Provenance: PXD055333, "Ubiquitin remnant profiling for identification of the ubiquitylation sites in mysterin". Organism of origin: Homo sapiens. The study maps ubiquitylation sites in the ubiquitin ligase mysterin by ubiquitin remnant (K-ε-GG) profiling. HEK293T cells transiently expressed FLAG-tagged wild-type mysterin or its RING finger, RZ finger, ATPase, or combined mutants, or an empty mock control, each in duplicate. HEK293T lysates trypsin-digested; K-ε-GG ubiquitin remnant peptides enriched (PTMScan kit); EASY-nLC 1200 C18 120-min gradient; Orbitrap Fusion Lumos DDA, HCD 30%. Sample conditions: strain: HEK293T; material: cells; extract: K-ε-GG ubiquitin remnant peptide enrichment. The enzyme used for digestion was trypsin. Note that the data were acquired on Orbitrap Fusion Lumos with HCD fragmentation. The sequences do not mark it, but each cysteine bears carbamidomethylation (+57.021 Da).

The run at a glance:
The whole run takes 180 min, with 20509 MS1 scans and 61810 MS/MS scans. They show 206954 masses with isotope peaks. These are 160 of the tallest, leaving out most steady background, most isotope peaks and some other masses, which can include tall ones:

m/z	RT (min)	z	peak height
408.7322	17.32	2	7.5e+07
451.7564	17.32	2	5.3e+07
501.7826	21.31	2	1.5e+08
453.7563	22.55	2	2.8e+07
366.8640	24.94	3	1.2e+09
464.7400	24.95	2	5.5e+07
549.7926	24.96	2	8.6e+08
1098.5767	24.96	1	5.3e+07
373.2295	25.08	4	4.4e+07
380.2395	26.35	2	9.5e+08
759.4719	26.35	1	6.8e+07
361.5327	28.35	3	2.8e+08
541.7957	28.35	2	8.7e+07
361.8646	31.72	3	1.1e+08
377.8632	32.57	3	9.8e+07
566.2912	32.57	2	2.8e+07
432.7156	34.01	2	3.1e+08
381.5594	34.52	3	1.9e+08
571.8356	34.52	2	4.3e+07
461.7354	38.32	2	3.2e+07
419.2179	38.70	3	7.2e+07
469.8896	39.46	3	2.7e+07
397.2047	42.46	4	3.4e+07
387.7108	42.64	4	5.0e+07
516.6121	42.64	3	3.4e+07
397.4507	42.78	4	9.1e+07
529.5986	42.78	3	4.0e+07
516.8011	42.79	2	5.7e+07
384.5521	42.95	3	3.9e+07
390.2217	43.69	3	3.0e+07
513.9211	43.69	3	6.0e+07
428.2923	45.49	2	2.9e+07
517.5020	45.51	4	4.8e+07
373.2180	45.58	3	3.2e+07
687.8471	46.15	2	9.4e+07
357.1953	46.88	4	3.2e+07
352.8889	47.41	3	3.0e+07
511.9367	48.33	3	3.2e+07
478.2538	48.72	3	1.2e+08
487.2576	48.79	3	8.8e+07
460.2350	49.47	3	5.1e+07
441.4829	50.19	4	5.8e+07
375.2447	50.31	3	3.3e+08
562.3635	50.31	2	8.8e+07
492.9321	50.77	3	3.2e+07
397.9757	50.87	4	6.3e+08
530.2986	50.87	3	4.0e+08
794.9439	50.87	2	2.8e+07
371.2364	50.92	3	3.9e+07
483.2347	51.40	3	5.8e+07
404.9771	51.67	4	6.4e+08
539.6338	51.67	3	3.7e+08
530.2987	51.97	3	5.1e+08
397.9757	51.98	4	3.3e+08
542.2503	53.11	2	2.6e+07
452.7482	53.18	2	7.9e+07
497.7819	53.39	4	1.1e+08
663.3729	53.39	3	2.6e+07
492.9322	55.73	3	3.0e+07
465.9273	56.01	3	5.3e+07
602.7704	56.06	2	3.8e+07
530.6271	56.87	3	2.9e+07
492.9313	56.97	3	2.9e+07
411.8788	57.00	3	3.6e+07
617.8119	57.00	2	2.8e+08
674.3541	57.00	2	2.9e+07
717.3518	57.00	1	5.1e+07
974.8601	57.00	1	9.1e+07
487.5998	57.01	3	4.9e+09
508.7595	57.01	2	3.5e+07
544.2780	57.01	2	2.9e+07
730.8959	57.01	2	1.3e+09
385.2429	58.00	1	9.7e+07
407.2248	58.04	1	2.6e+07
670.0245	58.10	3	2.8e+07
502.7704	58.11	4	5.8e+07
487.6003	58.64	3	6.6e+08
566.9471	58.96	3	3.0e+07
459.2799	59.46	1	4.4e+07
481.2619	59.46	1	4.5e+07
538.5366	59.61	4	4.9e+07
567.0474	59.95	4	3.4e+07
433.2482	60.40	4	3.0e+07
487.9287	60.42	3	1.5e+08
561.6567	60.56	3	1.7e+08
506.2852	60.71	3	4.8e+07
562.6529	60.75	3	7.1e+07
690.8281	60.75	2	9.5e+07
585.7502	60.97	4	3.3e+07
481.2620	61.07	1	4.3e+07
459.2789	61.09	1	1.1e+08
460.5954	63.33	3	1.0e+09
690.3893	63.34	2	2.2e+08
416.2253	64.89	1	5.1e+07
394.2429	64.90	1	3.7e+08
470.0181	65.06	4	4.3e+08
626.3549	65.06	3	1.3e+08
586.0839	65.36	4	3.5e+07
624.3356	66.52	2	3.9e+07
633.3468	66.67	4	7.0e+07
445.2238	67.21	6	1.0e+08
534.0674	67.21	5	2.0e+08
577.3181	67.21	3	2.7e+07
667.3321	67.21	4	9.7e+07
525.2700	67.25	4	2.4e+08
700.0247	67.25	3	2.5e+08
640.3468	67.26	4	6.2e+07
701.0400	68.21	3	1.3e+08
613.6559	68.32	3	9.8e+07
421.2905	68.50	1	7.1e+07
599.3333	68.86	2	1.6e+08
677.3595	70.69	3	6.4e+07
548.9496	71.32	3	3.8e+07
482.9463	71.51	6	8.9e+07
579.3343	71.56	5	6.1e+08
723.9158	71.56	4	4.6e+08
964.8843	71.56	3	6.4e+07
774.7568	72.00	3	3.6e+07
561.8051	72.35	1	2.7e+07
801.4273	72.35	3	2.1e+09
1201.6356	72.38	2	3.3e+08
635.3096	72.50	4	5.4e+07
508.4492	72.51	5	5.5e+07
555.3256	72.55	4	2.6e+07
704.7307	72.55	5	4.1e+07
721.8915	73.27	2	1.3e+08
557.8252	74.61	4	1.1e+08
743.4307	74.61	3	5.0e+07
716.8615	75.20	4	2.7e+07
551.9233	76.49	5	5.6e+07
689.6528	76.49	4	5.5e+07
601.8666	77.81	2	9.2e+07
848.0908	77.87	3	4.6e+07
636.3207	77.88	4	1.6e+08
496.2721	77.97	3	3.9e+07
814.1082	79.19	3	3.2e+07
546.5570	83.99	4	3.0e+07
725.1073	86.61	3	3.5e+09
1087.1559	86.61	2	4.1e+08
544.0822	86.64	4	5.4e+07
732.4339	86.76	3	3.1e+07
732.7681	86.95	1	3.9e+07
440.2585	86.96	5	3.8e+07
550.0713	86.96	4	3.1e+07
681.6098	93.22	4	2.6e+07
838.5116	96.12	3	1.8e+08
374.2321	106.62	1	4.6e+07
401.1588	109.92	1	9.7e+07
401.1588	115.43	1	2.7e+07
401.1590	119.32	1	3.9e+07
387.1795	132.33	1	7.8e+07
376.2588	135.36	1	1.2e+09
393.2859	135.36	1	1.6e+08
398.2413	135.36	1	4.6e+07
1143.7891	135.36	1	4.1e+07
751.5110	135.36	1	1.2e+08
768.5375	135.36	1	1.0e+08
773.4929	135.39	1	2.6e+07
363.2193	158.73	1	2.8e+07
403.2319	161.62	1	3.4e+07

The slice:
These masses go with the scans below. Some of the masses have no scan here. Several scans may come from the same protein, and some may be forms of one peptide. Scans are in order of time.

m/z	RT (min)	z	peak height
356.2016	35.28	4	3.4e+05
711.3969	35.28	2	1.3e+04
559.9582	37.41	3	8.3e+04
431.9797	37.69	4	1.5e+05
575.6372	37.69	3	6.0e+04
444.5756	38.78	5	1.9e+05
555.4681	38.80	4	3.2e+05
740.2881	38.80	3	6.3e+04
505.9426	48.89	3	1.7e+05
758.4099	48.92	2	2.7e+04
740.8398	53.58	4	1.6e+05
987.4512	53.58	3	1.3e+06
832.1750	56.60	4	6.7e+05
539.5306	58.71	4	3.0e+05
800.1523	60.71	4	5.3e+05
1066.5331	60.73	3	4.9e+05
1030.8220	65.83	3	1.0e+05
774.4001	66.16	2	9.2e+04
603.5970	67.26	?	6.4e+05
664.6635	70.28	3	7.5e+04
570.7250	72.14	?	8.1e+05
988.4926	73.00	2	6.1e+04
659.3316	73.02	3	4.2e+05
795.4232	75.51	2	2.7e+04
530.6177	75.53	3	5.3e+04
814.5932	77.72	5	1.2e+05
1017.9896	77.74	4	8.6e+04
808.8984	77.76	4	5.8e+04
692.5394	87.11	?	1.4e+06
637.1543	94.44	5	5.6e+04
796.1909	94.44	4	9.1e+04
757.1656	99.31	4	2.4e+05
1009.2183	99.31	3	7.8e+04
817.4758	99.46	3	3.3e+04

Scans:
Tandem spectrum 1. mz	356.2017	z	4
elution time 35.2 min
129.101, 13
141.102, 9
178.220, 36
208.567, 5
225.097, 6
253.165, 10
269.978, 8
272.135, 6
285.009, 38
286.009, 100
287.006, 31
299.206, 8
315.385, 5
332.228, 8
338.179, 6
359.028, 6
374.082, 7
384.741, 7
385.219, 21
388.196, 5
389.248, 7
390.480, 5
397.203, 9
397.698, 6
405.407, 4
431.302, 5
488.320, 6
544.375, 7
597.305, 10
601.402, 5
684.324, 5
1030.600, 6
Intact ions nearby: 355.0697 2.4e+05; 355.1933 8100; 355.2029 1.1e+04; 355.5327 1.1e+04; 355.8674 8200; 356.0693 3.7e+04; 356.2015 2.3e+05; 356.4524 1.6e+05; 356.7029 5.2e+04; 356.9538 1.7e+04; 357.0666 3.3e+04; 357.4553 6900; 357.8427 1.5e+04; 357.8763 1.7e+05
Fragment annotation: 389.248 = y2 +K(gg)K, 488.320 = y3 +V, 601.402 = y4 +I, 385.219 = b3 +LRD, 597.305 = b5 +PD, 684.324 = b6 +S, 129.101 = y1-H2O, 253.165 = b2-NH3
Peptide: LRDPDSHIVK(gg)K [99%]
Source protein: KIF-binding protein (KIFBP, Q96EK5)

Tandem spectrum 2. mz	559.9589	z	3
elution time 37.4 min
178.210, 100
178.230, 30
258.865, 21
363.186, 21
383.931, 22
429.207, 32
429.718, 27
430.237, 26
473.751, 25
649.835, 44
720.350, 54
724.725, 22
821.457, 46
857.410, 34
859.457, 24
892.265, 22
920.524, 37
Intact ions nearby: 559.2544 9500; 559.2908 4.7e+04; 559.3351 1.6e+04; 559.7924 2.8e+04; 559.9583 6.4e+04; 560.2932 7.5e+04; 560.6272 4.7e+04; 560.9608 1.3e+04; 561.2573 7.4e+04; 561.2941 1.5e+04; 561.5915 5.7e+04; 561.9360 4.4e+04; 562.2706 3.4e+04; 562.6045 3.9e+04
Fragment annotation: 720.350 = y7, 857.410 = y8 +H, 429.207 = y8(2+), 649.835 = y13(2+), 821.457 = b7
Peptide: K(gg)HGATLVHCAAGVSR [60%] or none of these [40%]
Source protein: Dual specificity protein phosphatase 14 (DUSP14, O95147), if the peptide is right

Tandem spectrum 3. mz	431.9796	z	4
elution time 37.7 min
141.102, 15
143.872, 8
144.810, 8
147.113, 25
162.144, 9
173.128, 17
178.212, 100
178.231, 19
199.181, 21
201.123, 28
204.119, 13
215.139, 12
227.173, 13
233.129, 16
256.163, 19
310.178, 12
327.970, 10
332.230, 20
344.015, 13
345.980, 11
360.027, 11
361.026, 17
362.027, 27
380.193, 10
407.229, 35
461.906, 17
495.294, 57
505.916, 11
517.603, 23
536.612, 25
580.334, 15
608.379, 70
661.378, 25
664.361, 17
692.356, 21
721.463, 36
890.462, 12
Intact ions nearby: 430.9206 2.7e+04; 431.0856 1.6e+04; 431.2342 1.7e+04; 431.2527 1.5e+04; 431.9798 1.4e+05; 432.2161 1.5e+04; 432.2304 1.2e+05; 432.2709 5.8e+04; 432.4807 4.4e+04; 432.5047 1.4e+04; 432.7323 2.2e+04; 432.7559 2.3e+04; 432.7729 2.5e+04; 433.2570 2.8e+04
Fragment annotation: 147.113 = y1 +K, 310.178 = y2 +Y, 407.229 = y3 +P, 204.119 = y3(2+), 664.361 = y5 +KE, 890.462 = y7 +PE, 692.356 = y10(2+) +HK(gg)N, 461.906 = y10(3+), 201.123 = a2, 380.193 = internal-ELH
Peptide: VELHK(gg)NPEKEPYK [98%]
Source protein: KIF-binding protein (KIFBP, Q96EK5)

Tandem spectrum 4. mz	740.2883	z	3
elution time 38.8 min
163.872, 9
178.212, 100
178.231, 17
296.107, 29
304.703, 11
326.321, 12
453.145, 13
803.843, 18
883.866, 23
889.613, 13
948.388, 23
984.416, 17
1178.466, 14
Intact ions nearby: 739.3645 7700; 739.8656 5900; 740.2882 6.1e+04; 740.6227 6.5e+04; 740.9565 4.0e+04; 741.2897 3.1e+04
Fragment annotation: 984.416 = y7, 1178.466 = y9 +GH, 803.843 = y12(2+) +GEK(gg), 883.866 = y13(2+) +C, 948.388 = y14(2+) +E, 453.145 = b3 +CYE, 296.107 = a2
Peptide: CYECGEK(gg)GHYAYDCHR [90%]
Source protein: Serine/arginine-rich splicing factor 7 (SRSF7, Q16629)

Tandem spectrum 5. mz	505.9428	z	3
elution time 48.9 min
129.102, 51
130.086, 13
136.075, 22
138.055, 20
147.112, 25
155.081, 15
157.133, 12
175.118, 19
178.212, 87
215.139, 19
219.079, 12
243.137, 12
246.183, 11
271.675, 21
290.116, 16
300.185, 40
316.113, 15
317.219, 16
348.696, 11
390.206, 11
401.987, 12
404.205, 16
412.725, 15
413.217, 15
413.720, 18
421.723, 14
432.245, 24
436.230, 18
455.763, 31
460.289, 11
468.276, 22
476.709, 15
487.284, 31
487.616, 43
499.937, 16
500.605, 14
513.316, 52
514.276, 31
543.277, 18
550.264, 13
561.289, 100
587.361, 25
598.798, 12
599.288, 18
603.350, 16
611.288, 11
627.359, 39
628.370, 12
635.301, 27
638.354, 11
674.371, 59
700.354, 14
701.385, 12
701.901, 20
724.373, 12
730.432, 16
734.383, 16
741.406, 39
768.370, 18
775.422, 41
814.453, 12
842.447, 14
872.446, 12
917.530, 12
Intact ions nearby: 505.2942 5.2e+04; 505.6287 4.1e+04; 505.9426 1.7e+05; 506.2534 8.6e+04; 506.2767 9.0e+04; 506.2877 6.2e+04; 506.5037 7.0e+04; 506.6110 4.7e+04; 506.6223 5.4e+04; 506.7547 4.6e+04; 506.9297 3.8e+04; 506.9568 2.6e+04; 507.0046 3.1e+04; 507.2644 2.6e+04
Fragment annotation: 147.112 = y1 +K, 246.183 = y2 +V, 317.219 = y3 +A, 432.245 = y4 +D, 561.289 = y5 +E, 674.371 = y6 +I, 775.422 = y7 +T, 514.276 = b3 +RK(gg)D, 627.359 = b4 +I, 741.406 = b5 +N, 842.447 = b6 +T, 421.723 = b6(2+), 129.102 = y1-H2O, 130.086 = y1-NH3, 543.277 = y5-H2O, 872.446 = y8-NH3, 436.230 = y8-H2O(2+), 724.373 = b5-NH3, 412.725 = b6-H2O(2+), 413.217 = b6-NH3(2+), 814.453 = a6, 499.937 = prec-H2O(3+), 316.113 = internal-EDA
Peptide: RK(gg)DINTIEDAVK [99%]
Source protein: NAD-dependent protein deacetylase sirtuin-1 (SIRT1, Q96EB6)

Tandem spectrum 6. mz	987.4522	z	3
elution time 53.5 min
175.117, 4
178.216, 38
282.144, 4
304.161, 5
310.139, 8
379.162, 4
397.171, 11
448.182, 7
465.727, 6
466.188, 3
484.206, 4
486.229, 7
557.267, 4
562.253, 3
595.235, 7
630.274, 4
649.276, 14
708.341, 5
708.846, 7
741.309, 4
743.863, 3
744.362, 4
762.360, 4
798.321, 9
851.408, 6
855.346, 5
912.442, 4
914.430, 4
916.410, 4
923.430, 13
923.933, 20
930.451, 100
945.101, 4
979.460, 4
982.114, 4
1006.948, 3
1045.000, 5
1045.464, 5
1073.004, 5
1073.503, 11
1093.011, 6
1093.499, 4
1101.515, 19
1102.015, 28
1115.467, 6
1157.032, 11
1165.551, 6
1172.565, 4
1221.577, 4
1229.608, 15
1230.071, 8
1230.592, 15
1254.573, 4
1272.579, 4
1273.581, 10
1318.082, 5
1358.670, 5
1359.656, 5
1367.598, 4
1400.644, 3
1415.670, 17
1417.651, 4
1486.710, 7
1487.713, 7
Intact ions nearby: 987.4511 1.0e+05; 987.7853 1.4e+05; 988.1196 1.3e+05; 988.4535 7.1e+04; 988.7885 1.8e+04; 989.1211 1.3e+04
Fragment annotation: 175.117 = y1 +R, 304.161 = y2 +E, 649.276 = y5 +SEE, 762.360 = y6 +L, 930.451 = y8 +PA, 465.727 = y8(2+), 1229.608 = y10 +GK(gg), 1415.670 = y12 +GE, 708.341 = y12(2+), 1486.710 = y13 +A, 743.863 = y13(2+), 851.408 = y16(2+) +GSA, 923.430 = y18(2+) +GS, 1073.004 = y21(2+) +GLE, 1101.515 = y22(2+) +G, 1165.551 = y23(2+) +Q, 1230.071 = y24(2+) +E, 1273.581 = y25(2+) +S, 912.442 = y8-H2O, 914.430 = y18-H2O(2+), 1093.011 = y22-NH3(2+), 1157.032 = y23-NH3(2+), 310.139 = b3-H2O, 397.171 = b4-H2O, 484.206 = b5-H2O, 741.309 = b7-H2O, 798.321 = b8-H2O, 855.346 = b9-H2O, 1006.948 = b21-H2O(2+), 486.229 = internal-GEGK(gg), 630.274 = internal-PTSSEQ, 708.846 = y12(2+) isotope, 744.362 = y13(2+) isotope, 923.933 = y18(2+) isotope, 1073.503 = y21(2+) isotope, 1102.015 = y22(2+) isotope, 1487.713 = y13 isotope
Peptide: EPTSSEQGGLEGSGSAAGEGK(gg)PALSEEER [99%]
Source protein: UBX domain-containing protein 1 (UBXN1, Q04323)

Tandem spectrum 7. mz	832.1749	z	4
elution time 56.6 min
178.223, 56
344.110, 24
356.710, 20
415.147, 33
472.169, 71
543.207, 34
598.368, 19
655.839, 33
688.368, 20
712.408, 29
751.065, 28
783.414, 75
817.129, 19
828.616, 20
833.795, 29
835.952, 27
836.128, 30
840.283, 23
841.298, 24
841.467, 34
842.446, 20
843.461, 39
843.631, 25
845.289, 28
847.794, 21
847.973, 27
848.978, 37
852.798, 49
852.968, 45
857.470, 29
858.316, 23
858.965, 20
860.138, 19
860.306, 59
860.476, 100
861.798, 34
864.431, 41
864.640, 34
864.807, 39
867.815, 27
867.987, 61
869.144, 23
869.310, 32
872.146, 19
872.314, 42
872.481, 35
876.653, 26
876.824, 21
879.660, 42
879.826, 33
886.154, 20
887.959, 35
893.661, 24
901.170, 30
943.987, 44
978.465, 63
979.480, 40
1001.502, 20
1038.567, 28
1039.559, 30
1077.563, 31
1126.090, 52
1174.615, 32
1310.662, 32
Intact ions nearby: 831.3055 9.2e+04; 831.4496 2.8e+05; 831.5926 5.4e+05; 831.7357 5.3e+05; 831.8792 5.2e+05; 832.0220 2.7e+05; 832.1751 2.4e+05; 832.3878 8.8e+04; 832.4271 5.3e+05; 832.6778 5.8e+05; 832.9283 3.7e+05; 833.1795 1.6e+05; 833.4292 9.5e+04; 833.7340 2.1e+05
Fragment annotation: 598.368 = y5, 1039.559 = y9, 1310.662 = y12 +PSS, 655.839 = y12(2+), 943.987 = y18(2+), 1077.563 = y21(2+) +PVA, 1126.090 = y22(2+) +P, 751.065 = y22(3+), 1174.615 = y23(2+) +P, 783.414 = y23(3+), 978.465 = b9
Peptide: K(gg)YGGSVGSQPPPVAPEPGPVPSSPSQEPPTKR [60%] or none of these [40%]
Source protein: UBX domain-containing protein 1 (UBXN1, Q04323), if the peptide is right

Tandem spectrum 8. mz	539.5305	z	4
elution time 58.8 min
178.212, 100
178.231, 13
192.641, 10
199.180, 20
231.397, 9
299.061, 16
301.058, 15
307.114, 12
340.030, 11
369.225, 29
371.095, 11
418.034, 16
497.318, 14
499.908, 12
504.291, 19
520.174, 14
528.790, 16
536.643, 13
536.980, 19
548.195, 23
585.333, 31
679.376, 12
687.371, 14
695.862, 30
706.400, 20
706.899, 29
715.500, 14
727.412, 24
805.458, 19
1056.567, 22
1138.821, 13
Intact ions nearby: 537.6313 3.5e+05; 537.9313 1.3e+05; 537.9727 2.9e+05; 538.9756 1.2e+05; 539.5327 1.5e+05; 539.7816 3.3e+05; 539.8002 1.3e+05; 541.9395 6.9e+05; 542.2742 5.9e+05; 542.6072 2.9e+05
Fragment annotation: 369.225 = y3 +PPR, 497.318 = y4 +K, 727.412 = y6 +TE, 1056.567 = y9 +SEI, 528.790 = y9(2+), 585.333 = y10(2+) +L, 706.400 = y11(2+) +K(gg), 504.291 = y12(3+) +V, 536.643 = y13(3+) +P, 548.195 = b4, 536.980 = y13(3+) isotope, 706.899 = y11(2+) isotope
Peptide: LCCNPVK(gg)LSEITEKPPR [99%]
Source protein: NAD-dependent protein deacetylase sirtuin-1 (SIRT1, Q96EB6)

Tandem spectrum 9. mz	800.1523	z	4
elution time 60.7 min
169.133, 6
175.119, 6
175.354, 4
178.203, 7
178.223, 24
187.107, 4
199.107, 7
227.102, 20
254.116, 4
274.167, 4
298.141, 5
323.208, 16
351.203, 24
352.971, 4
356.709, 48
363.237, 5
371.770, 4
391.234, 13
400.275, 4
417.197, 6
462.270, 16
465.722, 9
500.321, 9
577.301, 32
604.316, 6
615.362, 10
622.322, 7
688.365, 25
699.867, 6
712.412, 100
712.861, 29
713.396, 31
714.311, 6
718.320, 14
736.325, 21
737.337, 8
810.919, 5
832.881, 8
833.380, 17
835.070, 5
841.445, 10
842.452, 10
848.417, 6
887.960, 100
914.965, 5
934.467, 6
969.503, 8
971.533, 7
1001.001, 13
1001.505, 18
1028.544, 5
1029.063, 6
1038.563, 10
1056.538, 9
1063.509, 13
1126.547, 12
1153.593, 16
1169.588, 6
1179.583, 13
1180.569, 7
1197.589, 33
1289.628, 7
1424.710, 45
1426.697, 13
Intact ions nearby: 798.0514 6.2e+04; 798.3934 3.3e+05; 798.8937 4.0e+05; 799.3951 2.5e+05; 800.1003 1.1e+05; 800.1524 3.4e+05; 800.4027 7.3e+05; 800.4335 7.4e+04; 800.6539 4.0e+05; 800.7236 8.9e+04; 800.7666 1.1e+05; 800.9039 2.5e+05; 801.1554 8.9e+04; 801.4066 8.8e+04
Fragment annotation: 175.119 = y1 +R, 615.362 = y4 +PTK(gg), 712.412 = y5 +P, 356.709 = y5(2+), 841.445 = y6 +E, 969.503 = y7 +Q, 1056.538 = y8 +S, 1153.593 = y9 +P, 577.301 = y9(2+), 1424.710 = y12 +PSS, 712.861 = y12(2+), 810.919 = y14(2+) +PV, 887.960 = y16(2+) +PG, 1001.001 = y18(2+) +PE, 736.325 = b8, 833.380 = b9 +P, 1126.547 = b12 +PPV, 1197.589 = b13 +A, 718.320 = b8-H2O, 1179.583 = b13-H2O, 1180.569 = b13-NH3, 1169.588 = a13, 187.107 = internal-SV, 199.107 = internal-PT, 227.102 = internal-PE, 298.141 = internal-APE, 351.203 = internal-PGPV, 391.234 = internal-PPPV, 462.270 = internal-PPPVA, 842.452 = y6 isotope, 1001.505 = y18(2+) isotope
Peptide: YGGSVGSQPPPVAPEPGPVPSSPSQEPPTK(gg)R [90%]
Source protein: UBX domain-containing protein 1 (UBXN1, Q04323)

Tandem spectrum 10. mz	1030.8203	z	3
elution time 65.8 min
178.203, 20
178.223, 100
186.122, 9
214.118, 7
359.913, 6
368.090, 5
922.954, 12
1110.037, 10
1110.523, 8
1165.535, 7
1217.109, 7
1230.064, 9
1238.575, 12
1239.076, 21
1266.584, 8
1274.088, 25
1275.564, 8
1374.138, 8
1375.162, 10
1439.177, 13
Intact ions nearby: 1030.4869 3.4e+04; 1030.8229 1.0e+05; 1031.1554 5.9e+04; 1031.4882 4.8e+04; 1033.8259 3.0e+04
Fragment annotation: 922.954 = y16(2+), 1110.037 = y19(2+) +MEN, 1238.575 = y21(2+) +EQ, 1274.088 = y22(2+) +A, 1374.138 = y24(2+) +SI, 214.118 = b2 +NV, 1165.535 = y20-NH3(2+), 1230.064 = y21-NH3(2+), 186.122 = a2, 1239.076 = y21(2+) isotope
Peptide: NVESIAEQMENPDLK(gg)NVGSSTGEKNER via the M+1 peak [35%] or NVESIAEQMENPDLKNVGSSTGEK(gg)NER via the M+1 peak [25%] or none of these [40%]
Source protein: NAD-dependent protein deacetylase sirtuin-1 (SIRT1, Q96EB6), if the peptide is right

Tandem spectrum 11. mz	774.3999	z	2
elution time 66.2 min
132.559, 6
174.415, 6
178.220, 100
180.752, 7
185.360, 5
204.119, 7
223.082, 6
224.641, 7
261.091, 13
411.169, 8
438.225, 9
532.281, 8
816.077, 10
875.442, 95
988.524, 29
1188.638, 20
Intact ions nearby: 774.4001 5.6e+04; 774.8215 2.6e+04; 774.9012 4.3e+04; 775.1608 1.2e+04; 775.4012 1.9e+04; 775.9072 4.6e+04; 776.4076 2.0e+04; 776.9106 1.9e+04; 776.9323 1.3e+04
Fragment annotation: 875.442 = y6, 438.225 = y6(2+), 988.524 = y7 +L, 1188.638 = y9 +SL, 261.091 = b2 +EM
Peptide: EMVSLLPTK(gg)MER [90%]
Source protein: KIF-binding protein (KIFBP, Q96EK5)

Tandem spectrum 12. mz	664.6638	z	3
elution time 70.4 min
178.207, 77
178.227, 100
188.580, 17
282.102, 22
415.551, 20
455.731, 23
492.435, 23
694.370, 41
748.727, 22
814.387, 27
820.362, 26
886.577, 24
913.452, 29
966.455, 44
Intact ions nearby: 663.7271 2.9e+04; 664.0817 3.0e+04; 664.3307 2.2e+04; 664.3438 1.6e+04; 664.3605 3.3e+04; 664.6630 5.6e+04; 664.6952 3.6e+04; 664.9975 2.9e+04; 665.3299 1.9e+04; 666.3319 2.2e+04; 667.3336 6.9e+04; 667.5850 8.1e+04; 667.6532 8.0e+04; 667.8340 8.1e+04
Fragment annotation: 966.455 = y9, 814.387 = b6, 913.452 = b7 +V
Peptide: SSK(gg)AYYVLSDAAM(ox)SLQK [60%] or none of these [40%]
Source protein: Erythroid differentiation-related factor 1 (EDRF1, Q3B7T1), if the peptide is right

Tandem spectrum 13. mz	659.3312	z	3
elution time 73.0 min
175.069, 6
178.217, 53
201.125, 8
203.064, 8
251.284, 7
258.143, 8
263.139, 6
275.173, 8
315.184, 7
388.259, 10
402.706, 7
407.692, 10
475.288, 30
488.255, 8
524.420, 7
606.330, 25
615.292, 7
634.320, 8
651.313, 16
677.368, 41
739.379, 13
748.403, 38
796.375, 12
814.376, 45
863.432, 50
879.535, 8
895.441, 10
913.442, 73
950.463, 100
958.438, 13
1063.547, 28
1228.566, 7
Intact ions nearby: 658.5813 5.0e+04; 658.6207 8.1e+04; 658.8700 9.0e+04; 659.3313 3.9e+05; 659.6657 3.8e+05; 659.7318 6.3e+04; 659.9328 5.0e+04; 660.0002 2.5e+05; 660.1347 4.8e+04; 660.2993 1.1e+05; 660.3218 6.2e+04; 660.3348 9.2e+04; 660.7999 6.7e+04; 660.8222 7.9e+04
Fragment annotation: 275.173 = y2 +QK, 388.259 = y3 +L, 475.288 = y4 +S, 606.330 = y5 +M, 677.368 = y6 +A, 748.403 = y7 +A, 863.432 = y8 +D, 950.463 = y9 +S, 1063.547 = y10 +L, 175.069 = b2 +SS, 488.255 = b4 +K(gg)A, 651.313 = b5 +Y, 814.376 = b6 +Y, 407.692 = b6(2+), 913.442 = b7 +V, 258.143 = y2-NH3, 796.375 = b6-H2O, 895.441 = b7-H2O, 201.125 = internal-LS, 263.139 = internal-YV
Peptide: SSK(gg)AYYVLSDAAMSLQK [99%]
Source protein: Erythroid differentiation-related factor 1 (EDRF1, Q3B7T1)

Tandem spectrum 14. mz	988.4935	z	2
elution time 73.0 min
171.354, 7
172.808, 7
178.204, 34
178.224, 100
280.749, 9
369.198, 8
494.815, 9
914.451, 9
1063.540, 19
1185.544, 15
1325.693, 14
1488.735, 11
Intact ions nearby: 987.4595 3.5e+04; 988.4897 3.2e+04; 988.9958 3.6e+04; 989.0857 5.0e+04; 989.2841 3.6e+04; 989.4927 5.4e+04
Fragment annotation: 1063.540 = y10, 1325.693 = y12 +YV, 1488.735 = y13 +Y
Peptide: SSK(gg)AYYVLSDAAMSLQK [60%] or none of these [40%]
Source protein: Erythroid differentiation-related factor 1 (EDRF1, Q3B7T1), if the peptide is right

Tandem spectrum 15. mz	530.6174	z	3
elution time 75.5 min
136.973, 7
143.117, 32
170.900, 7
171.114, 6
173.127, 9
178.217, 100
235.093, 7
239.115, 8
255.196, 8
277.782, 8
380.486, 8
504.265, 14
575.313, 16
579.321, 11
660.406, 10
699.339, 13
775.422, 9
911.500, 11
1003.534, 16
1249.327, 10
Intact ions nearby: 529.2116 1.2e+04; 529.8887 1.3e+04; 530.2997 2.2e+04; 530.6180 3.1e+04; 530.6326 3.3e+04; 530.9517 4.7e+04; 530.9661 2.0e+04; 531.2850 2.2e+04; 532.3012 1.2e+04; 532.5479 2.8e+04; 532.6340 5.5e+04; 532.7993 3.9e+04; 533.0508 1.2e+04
Fragment annotation: 504.265 = y4, 775.422 = y7 +SLA, 1003.534 = y9 +LD, 171.114 = b2 +GI, 143.117 = a2
Peptide: GISSK(gg)LDSLADELK [90%]
Source protein: Sacsin (SACS, Q9NZJ4)

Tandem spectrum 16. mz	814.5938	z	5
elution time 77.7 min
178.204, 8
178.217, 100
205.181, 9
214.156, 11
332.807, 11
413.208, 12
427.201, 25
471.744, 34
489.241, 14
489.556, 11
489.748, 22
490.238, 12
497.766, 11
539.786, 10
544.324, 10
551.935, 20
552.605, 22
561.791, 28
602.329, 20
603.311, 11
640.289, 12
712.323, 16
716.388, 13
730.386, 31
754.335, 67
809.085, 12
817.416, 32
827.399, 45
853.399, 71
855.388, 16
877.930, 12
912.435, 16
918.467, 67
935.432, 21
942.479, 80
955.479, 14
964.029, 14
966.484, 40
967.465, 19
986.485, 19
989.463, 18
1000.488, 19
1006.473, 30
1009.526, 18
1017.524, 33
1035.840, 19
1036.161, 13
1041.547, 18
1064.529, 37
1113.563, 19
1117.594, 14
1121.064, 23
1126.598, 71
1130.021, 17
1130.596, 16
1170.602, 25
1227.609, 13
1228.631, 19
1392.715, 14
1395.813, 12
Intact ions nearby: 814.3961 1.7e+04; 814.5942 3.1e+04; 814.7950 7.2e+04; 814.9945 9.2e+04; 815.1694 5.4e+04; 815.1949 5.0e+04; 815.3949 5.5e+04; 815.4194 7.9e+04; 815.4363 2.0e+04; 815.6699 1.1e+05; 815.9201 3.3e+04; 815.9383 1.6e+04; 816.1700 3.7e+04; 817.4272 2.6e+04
Fragment annotation: 603.311 = y4, 716.388 = y5 +L, 942.479 = y7 +PE, 471.744 = y7(2+), 1041.547 = y8 +V, 1170.602 = y9 +E, 1227.609 = y10 +G, 827.399 = y14(2+), 551.935 = y14(3+), 877.930 = y15(2+) +T, 935.432 = y16(2+) +D, 640.289 = b6, 754.335 = b7 +N, 853.399 = b8 +V, 427.201 = b8(2+), 966.484 = b9 +I, 1113.563 = b10 +F
Peptide: HCLSAANVIFGQTGK(gg)ISATEDTPEAEGEVPELYHQR [90%]
Source protein: KIF-binding protein (KIFBP, Q96EK5)

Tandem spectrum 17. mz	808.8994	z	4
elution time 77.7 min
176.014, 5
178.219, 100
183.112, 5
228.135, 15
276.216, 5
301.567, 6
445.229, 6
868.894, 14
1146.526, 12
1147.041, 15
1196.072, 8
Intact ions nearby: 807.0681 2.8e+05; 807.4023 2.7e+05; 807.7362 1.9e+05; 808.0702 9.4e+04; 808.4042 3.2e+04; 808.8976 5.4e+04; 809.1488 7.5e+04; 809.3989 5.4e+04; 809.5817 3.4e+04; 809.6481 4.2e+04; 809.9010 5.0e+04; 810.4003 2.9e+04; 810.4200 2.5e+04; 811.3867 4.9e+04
Fragment annotation: 868.894 = y14(2+), 1146.526 = y18(2+), 1196.072 = y19(2+) +V, 228.135 = b2 +LN
Peptide: LNLSASNAAVAELK(gg)PDCCIDDVIHHEVK [60%] or none of these [40%]
Source protein: Trafficking protein particle complex subunit 13 (TRAPPC13, A5PLN9), if the peptide is right

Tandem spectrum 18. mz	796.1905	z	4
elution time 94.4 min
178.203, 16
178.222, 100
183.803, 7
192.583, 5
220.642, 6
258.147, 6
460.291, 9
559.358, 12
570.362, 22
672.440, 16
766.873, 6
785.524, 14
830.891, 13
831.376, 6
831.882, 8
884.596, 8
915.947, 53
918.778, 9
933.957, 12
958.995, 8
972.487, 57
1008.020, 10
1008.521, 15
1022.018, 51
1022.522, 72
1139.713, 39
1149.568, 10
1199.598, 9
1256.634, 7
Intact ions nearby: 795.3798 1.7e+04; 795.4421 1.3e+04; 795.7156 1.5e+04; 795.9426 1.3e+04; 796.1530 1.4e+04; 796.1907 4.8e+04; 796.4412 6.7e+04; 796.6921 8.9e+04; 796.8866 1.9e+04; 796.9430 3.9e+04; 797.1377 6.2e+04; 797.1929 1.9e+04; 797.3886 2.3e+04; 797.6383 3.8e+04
Fragment annotation: 460.291 = y3 +AK(gg)K, 559.358 = y4 +V, 672.440 = y5 +I, 785.524 = y6 +L, 884.596 = y7 +V, 1139.713 = y10 +PSA, 570.362 = y10(2+), 830.891 = b14(2+), 915.947 = b16(2+) +LG, 972.487 = b17(2+) +L, 1022.018 = b18(2+) +V, 1149.568 = b21(2+) +PSA, 258.147 = internal-SAV, 1022.522 = b18(2+) isotope
Peptide: RAFSEADMERPLQELGLVPSAVLIVAK(gg)K [85%] or none of these [15%]
Source protein: UBX domain-containing protein 1 (UBXN1, Q04323)

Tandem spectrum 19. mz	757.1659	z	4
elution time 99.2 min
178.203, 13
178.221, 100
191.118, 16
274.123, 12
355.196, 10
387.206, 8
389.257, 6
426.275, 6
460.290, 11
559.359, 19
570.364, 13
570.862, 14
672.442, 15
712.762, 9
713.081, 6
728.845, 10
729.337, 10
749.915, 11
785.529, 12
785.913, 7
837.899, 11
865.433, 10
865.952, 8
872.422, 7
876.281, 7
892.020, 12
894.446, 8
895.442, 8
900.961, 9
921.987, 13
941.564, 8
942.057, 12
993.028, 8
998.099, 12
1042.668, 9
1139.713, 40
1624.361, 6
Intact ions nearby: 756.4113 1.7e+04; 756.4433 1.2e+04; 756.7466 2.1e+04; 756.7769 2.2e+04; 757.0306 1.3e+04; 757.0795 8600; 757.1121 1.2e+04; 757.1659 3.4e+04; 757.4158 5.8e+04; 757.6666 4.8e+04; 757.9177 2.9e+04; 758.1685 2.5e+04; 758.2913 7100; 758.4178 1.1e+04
Against scan 18, this peptide measures about 156.10 Da lighter. Shared peaks include that scan's y3, y4, y5, y6, y10 and y10(2+). Shifted by that mass, divided by the ion's charge: that scan's b16(2+) to 837.899 (b15(2+) here), b17(2+) to 894.446 (b16(2+) here).
Fragment annotation: 389.257 = y2 +K(gg)K, 460.290 = y3 +A, 559.359 = y4 +V, 672.442 = y5 +I, 785.529 = y6 +L, 1042.668 = y9 +SAV, 1139.713 = y10 +P, 570.364 = y10(2+), 837.899 = b15(2+), 894.446 = b16(2+) +L, 191.118 = a2, 570.862 = y10(2+) isotope
Peptide: AFSEADMERPLQELGLVPSAVLIVAK(gg)K [85%] or none of these [15%]
Source protein: UBX domain-containing protein 1 (UBXN1, Q04323)

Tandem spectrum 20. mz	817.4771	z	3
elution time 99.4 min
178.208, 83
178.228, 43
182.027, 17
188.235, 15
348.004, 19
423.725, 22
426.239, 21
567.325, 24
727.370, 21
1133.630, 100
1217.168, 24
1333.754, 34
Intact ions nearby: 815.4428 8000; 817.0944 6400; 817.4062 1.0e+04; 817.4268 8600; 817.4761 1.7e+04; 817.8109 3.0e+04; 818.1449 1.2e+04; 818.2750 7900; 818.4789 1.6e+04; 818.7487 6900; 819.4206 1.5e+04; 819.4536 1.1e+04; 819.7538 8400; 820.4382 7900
Fragment annotation: 1133.630 = y10, 567.325 = y10(2+), 1333.754 = y12 +SI
Peptide: IPQAALAK(gg)PISIPTNLVSLFSR [60%] or none of these [40%]
Source protein: Protein PAT1 homolog 1 (PATL1, Q86TB9), if the peptide is right

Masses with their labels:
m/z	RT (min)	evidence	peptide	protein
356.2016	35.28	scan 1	LRDPDSHIVK(gg)K	KIFBP
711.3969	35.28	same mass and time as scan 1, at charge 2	LRDPDSHIVK(gg)K	KIFBP
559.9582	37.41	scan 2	K(gg)HGATLVHCAAGVSR (uncertain)	DUSP14, if the peptide is right
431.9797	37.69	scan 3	VELHK(gg)NPEKEPYK	KIFBP
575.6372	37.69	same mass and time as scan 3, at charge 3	VELHK(gg)NPEKEPYK	KIFBP
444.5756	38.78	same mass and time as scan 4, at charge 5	CYECGEK(gg)GHYAYDCHR	SRSF7
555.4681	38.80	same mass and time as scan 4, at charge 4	CYECGEK(gg)GHYAYDCHR	SRSF7
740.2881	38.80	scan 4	CYECGEK(gg)GHYAYDCHR	SRSF7
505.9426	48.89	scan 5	RK(gg)DINTIEDAVK	SIRT1
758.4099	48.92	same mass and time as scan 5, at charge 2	RK(gg)DINTIEDAVK	SIRT1
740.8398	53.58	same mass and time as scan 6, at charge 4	EPTSSEQGGLEGSGSAAGEGK(gg)PALSEEER	UBXN1
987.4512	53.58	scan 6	EPTSSEQGGLEGSGSAAGEGK(gg)PALSEEER	UBXN1
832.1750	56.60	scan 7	K(gg)YGGSVGSQPPPVAPEPGPVPSSPSQEPPTKR (uncertain)	UBXN1, if the peptide is right
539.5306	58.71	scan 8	LCCNPVK(gg)LSEITEKPPR	SIRT1
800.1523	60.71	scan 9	YGGSVGSQPPPVAPEPGPVPSSPSQEPPTK(gg)R	UBXN1
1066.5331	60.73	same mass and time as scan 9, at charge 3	YGGSVGSQPPPVAPEPGPVPSSPSQEPPTK(gg)R	UBXN1
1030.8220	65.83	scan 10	NVESIAEQMENPDLK(gg)NVGSSTGEKNER via the M+1 peak (only a guess)	SIRT1, if the peptide is right
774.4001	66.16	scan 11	EMVSLLPTK(gg)MER	KIFBP
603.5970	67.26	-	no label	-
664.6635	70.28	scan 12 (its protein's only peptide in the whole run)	SSK(gg)AYYVLSDAAM(ox)SLQK (uncertain)	EDRF1, if the peptide is right (rests on one peptide)
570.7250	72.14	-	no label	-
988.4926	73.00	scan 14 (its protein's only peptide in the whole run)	SSK(gg)AYYVLSDAAMSLQK (uncertain)	EDRF1, if the peptide is right (rests on one peptide)
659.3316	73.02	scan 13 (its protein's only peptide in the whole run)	SSK(gg)AYYVLSDAAMSLQK	EDRF1 (rests on one peptide)
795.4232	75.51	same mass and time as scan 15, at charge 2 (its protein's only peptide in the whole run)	GISSK(gg)LDSLADELK	SACS (rests on one peptide)
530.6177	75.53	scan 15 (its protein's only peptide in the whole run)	GISSK(gg)LDSLADELK	SACS (rests on one peptide)
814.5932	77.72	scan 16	HCLSAANVIFGQTGK(gg)ISATEDTPEAEGEVPELYHQR	KIFBP
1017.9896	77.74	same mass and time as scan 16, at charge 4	HCLSAANVIFGQTGK(gg)ISATEDTPEAEGEVPELYHQR	KIFBP
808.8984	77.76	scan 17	LNLSASNAAVAELK(gg)PDCCIDDVIHHEVK (uncertain)	TRAPPC13, if the peptide is right
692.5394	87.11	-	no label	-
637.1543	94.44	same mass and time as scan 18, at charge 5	RAFSEADMERPLQELGLVPSAVLIVAK(gg)K	UBXN1
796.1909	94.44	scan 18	RAFSEADMERPLQELGLVPSAVLIVAK(gg)K	UBXN1
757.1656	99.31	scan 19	AFSEADMERPLQELGLVPSAVLIVAK(gg)K	UBXN1
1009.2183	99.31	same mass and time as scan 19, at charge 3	AFSEADMERPLQELGLVPSAVLIVAK(gg)K	UBXN1
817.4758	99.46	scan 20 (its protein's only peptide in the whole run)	IPQAALAK(gg)PISIPTNLVSLFSR (uncertain)	PATL1, if the peptide is right (rests on one peptide)

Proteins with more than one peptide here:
- Scans 1, 3, 11 and 16: 4 peptides of KIF-binding protein (KIFBP, Q96EK5). These scans cover residues 22-34, 271-306, 495-505 and 602-613 of its 621 residues.
- Scans 5 and 8: 2 peptides of NAD-dependent protein deacetylase sirtuin-1 (SIRT1, Q96EB6). These scans cover residues 237-248 and 500-516 of its 747 residues. Scan 10 may belong here too.
- Scans 6, 9, 18 and 19: 4 peptides of UBX domain-containing protein 1 (UBXN1, Q04323). These scans cover residues 63-91, 179-209 and 267-294 of its 297 residues. Scan 7 may belong here too.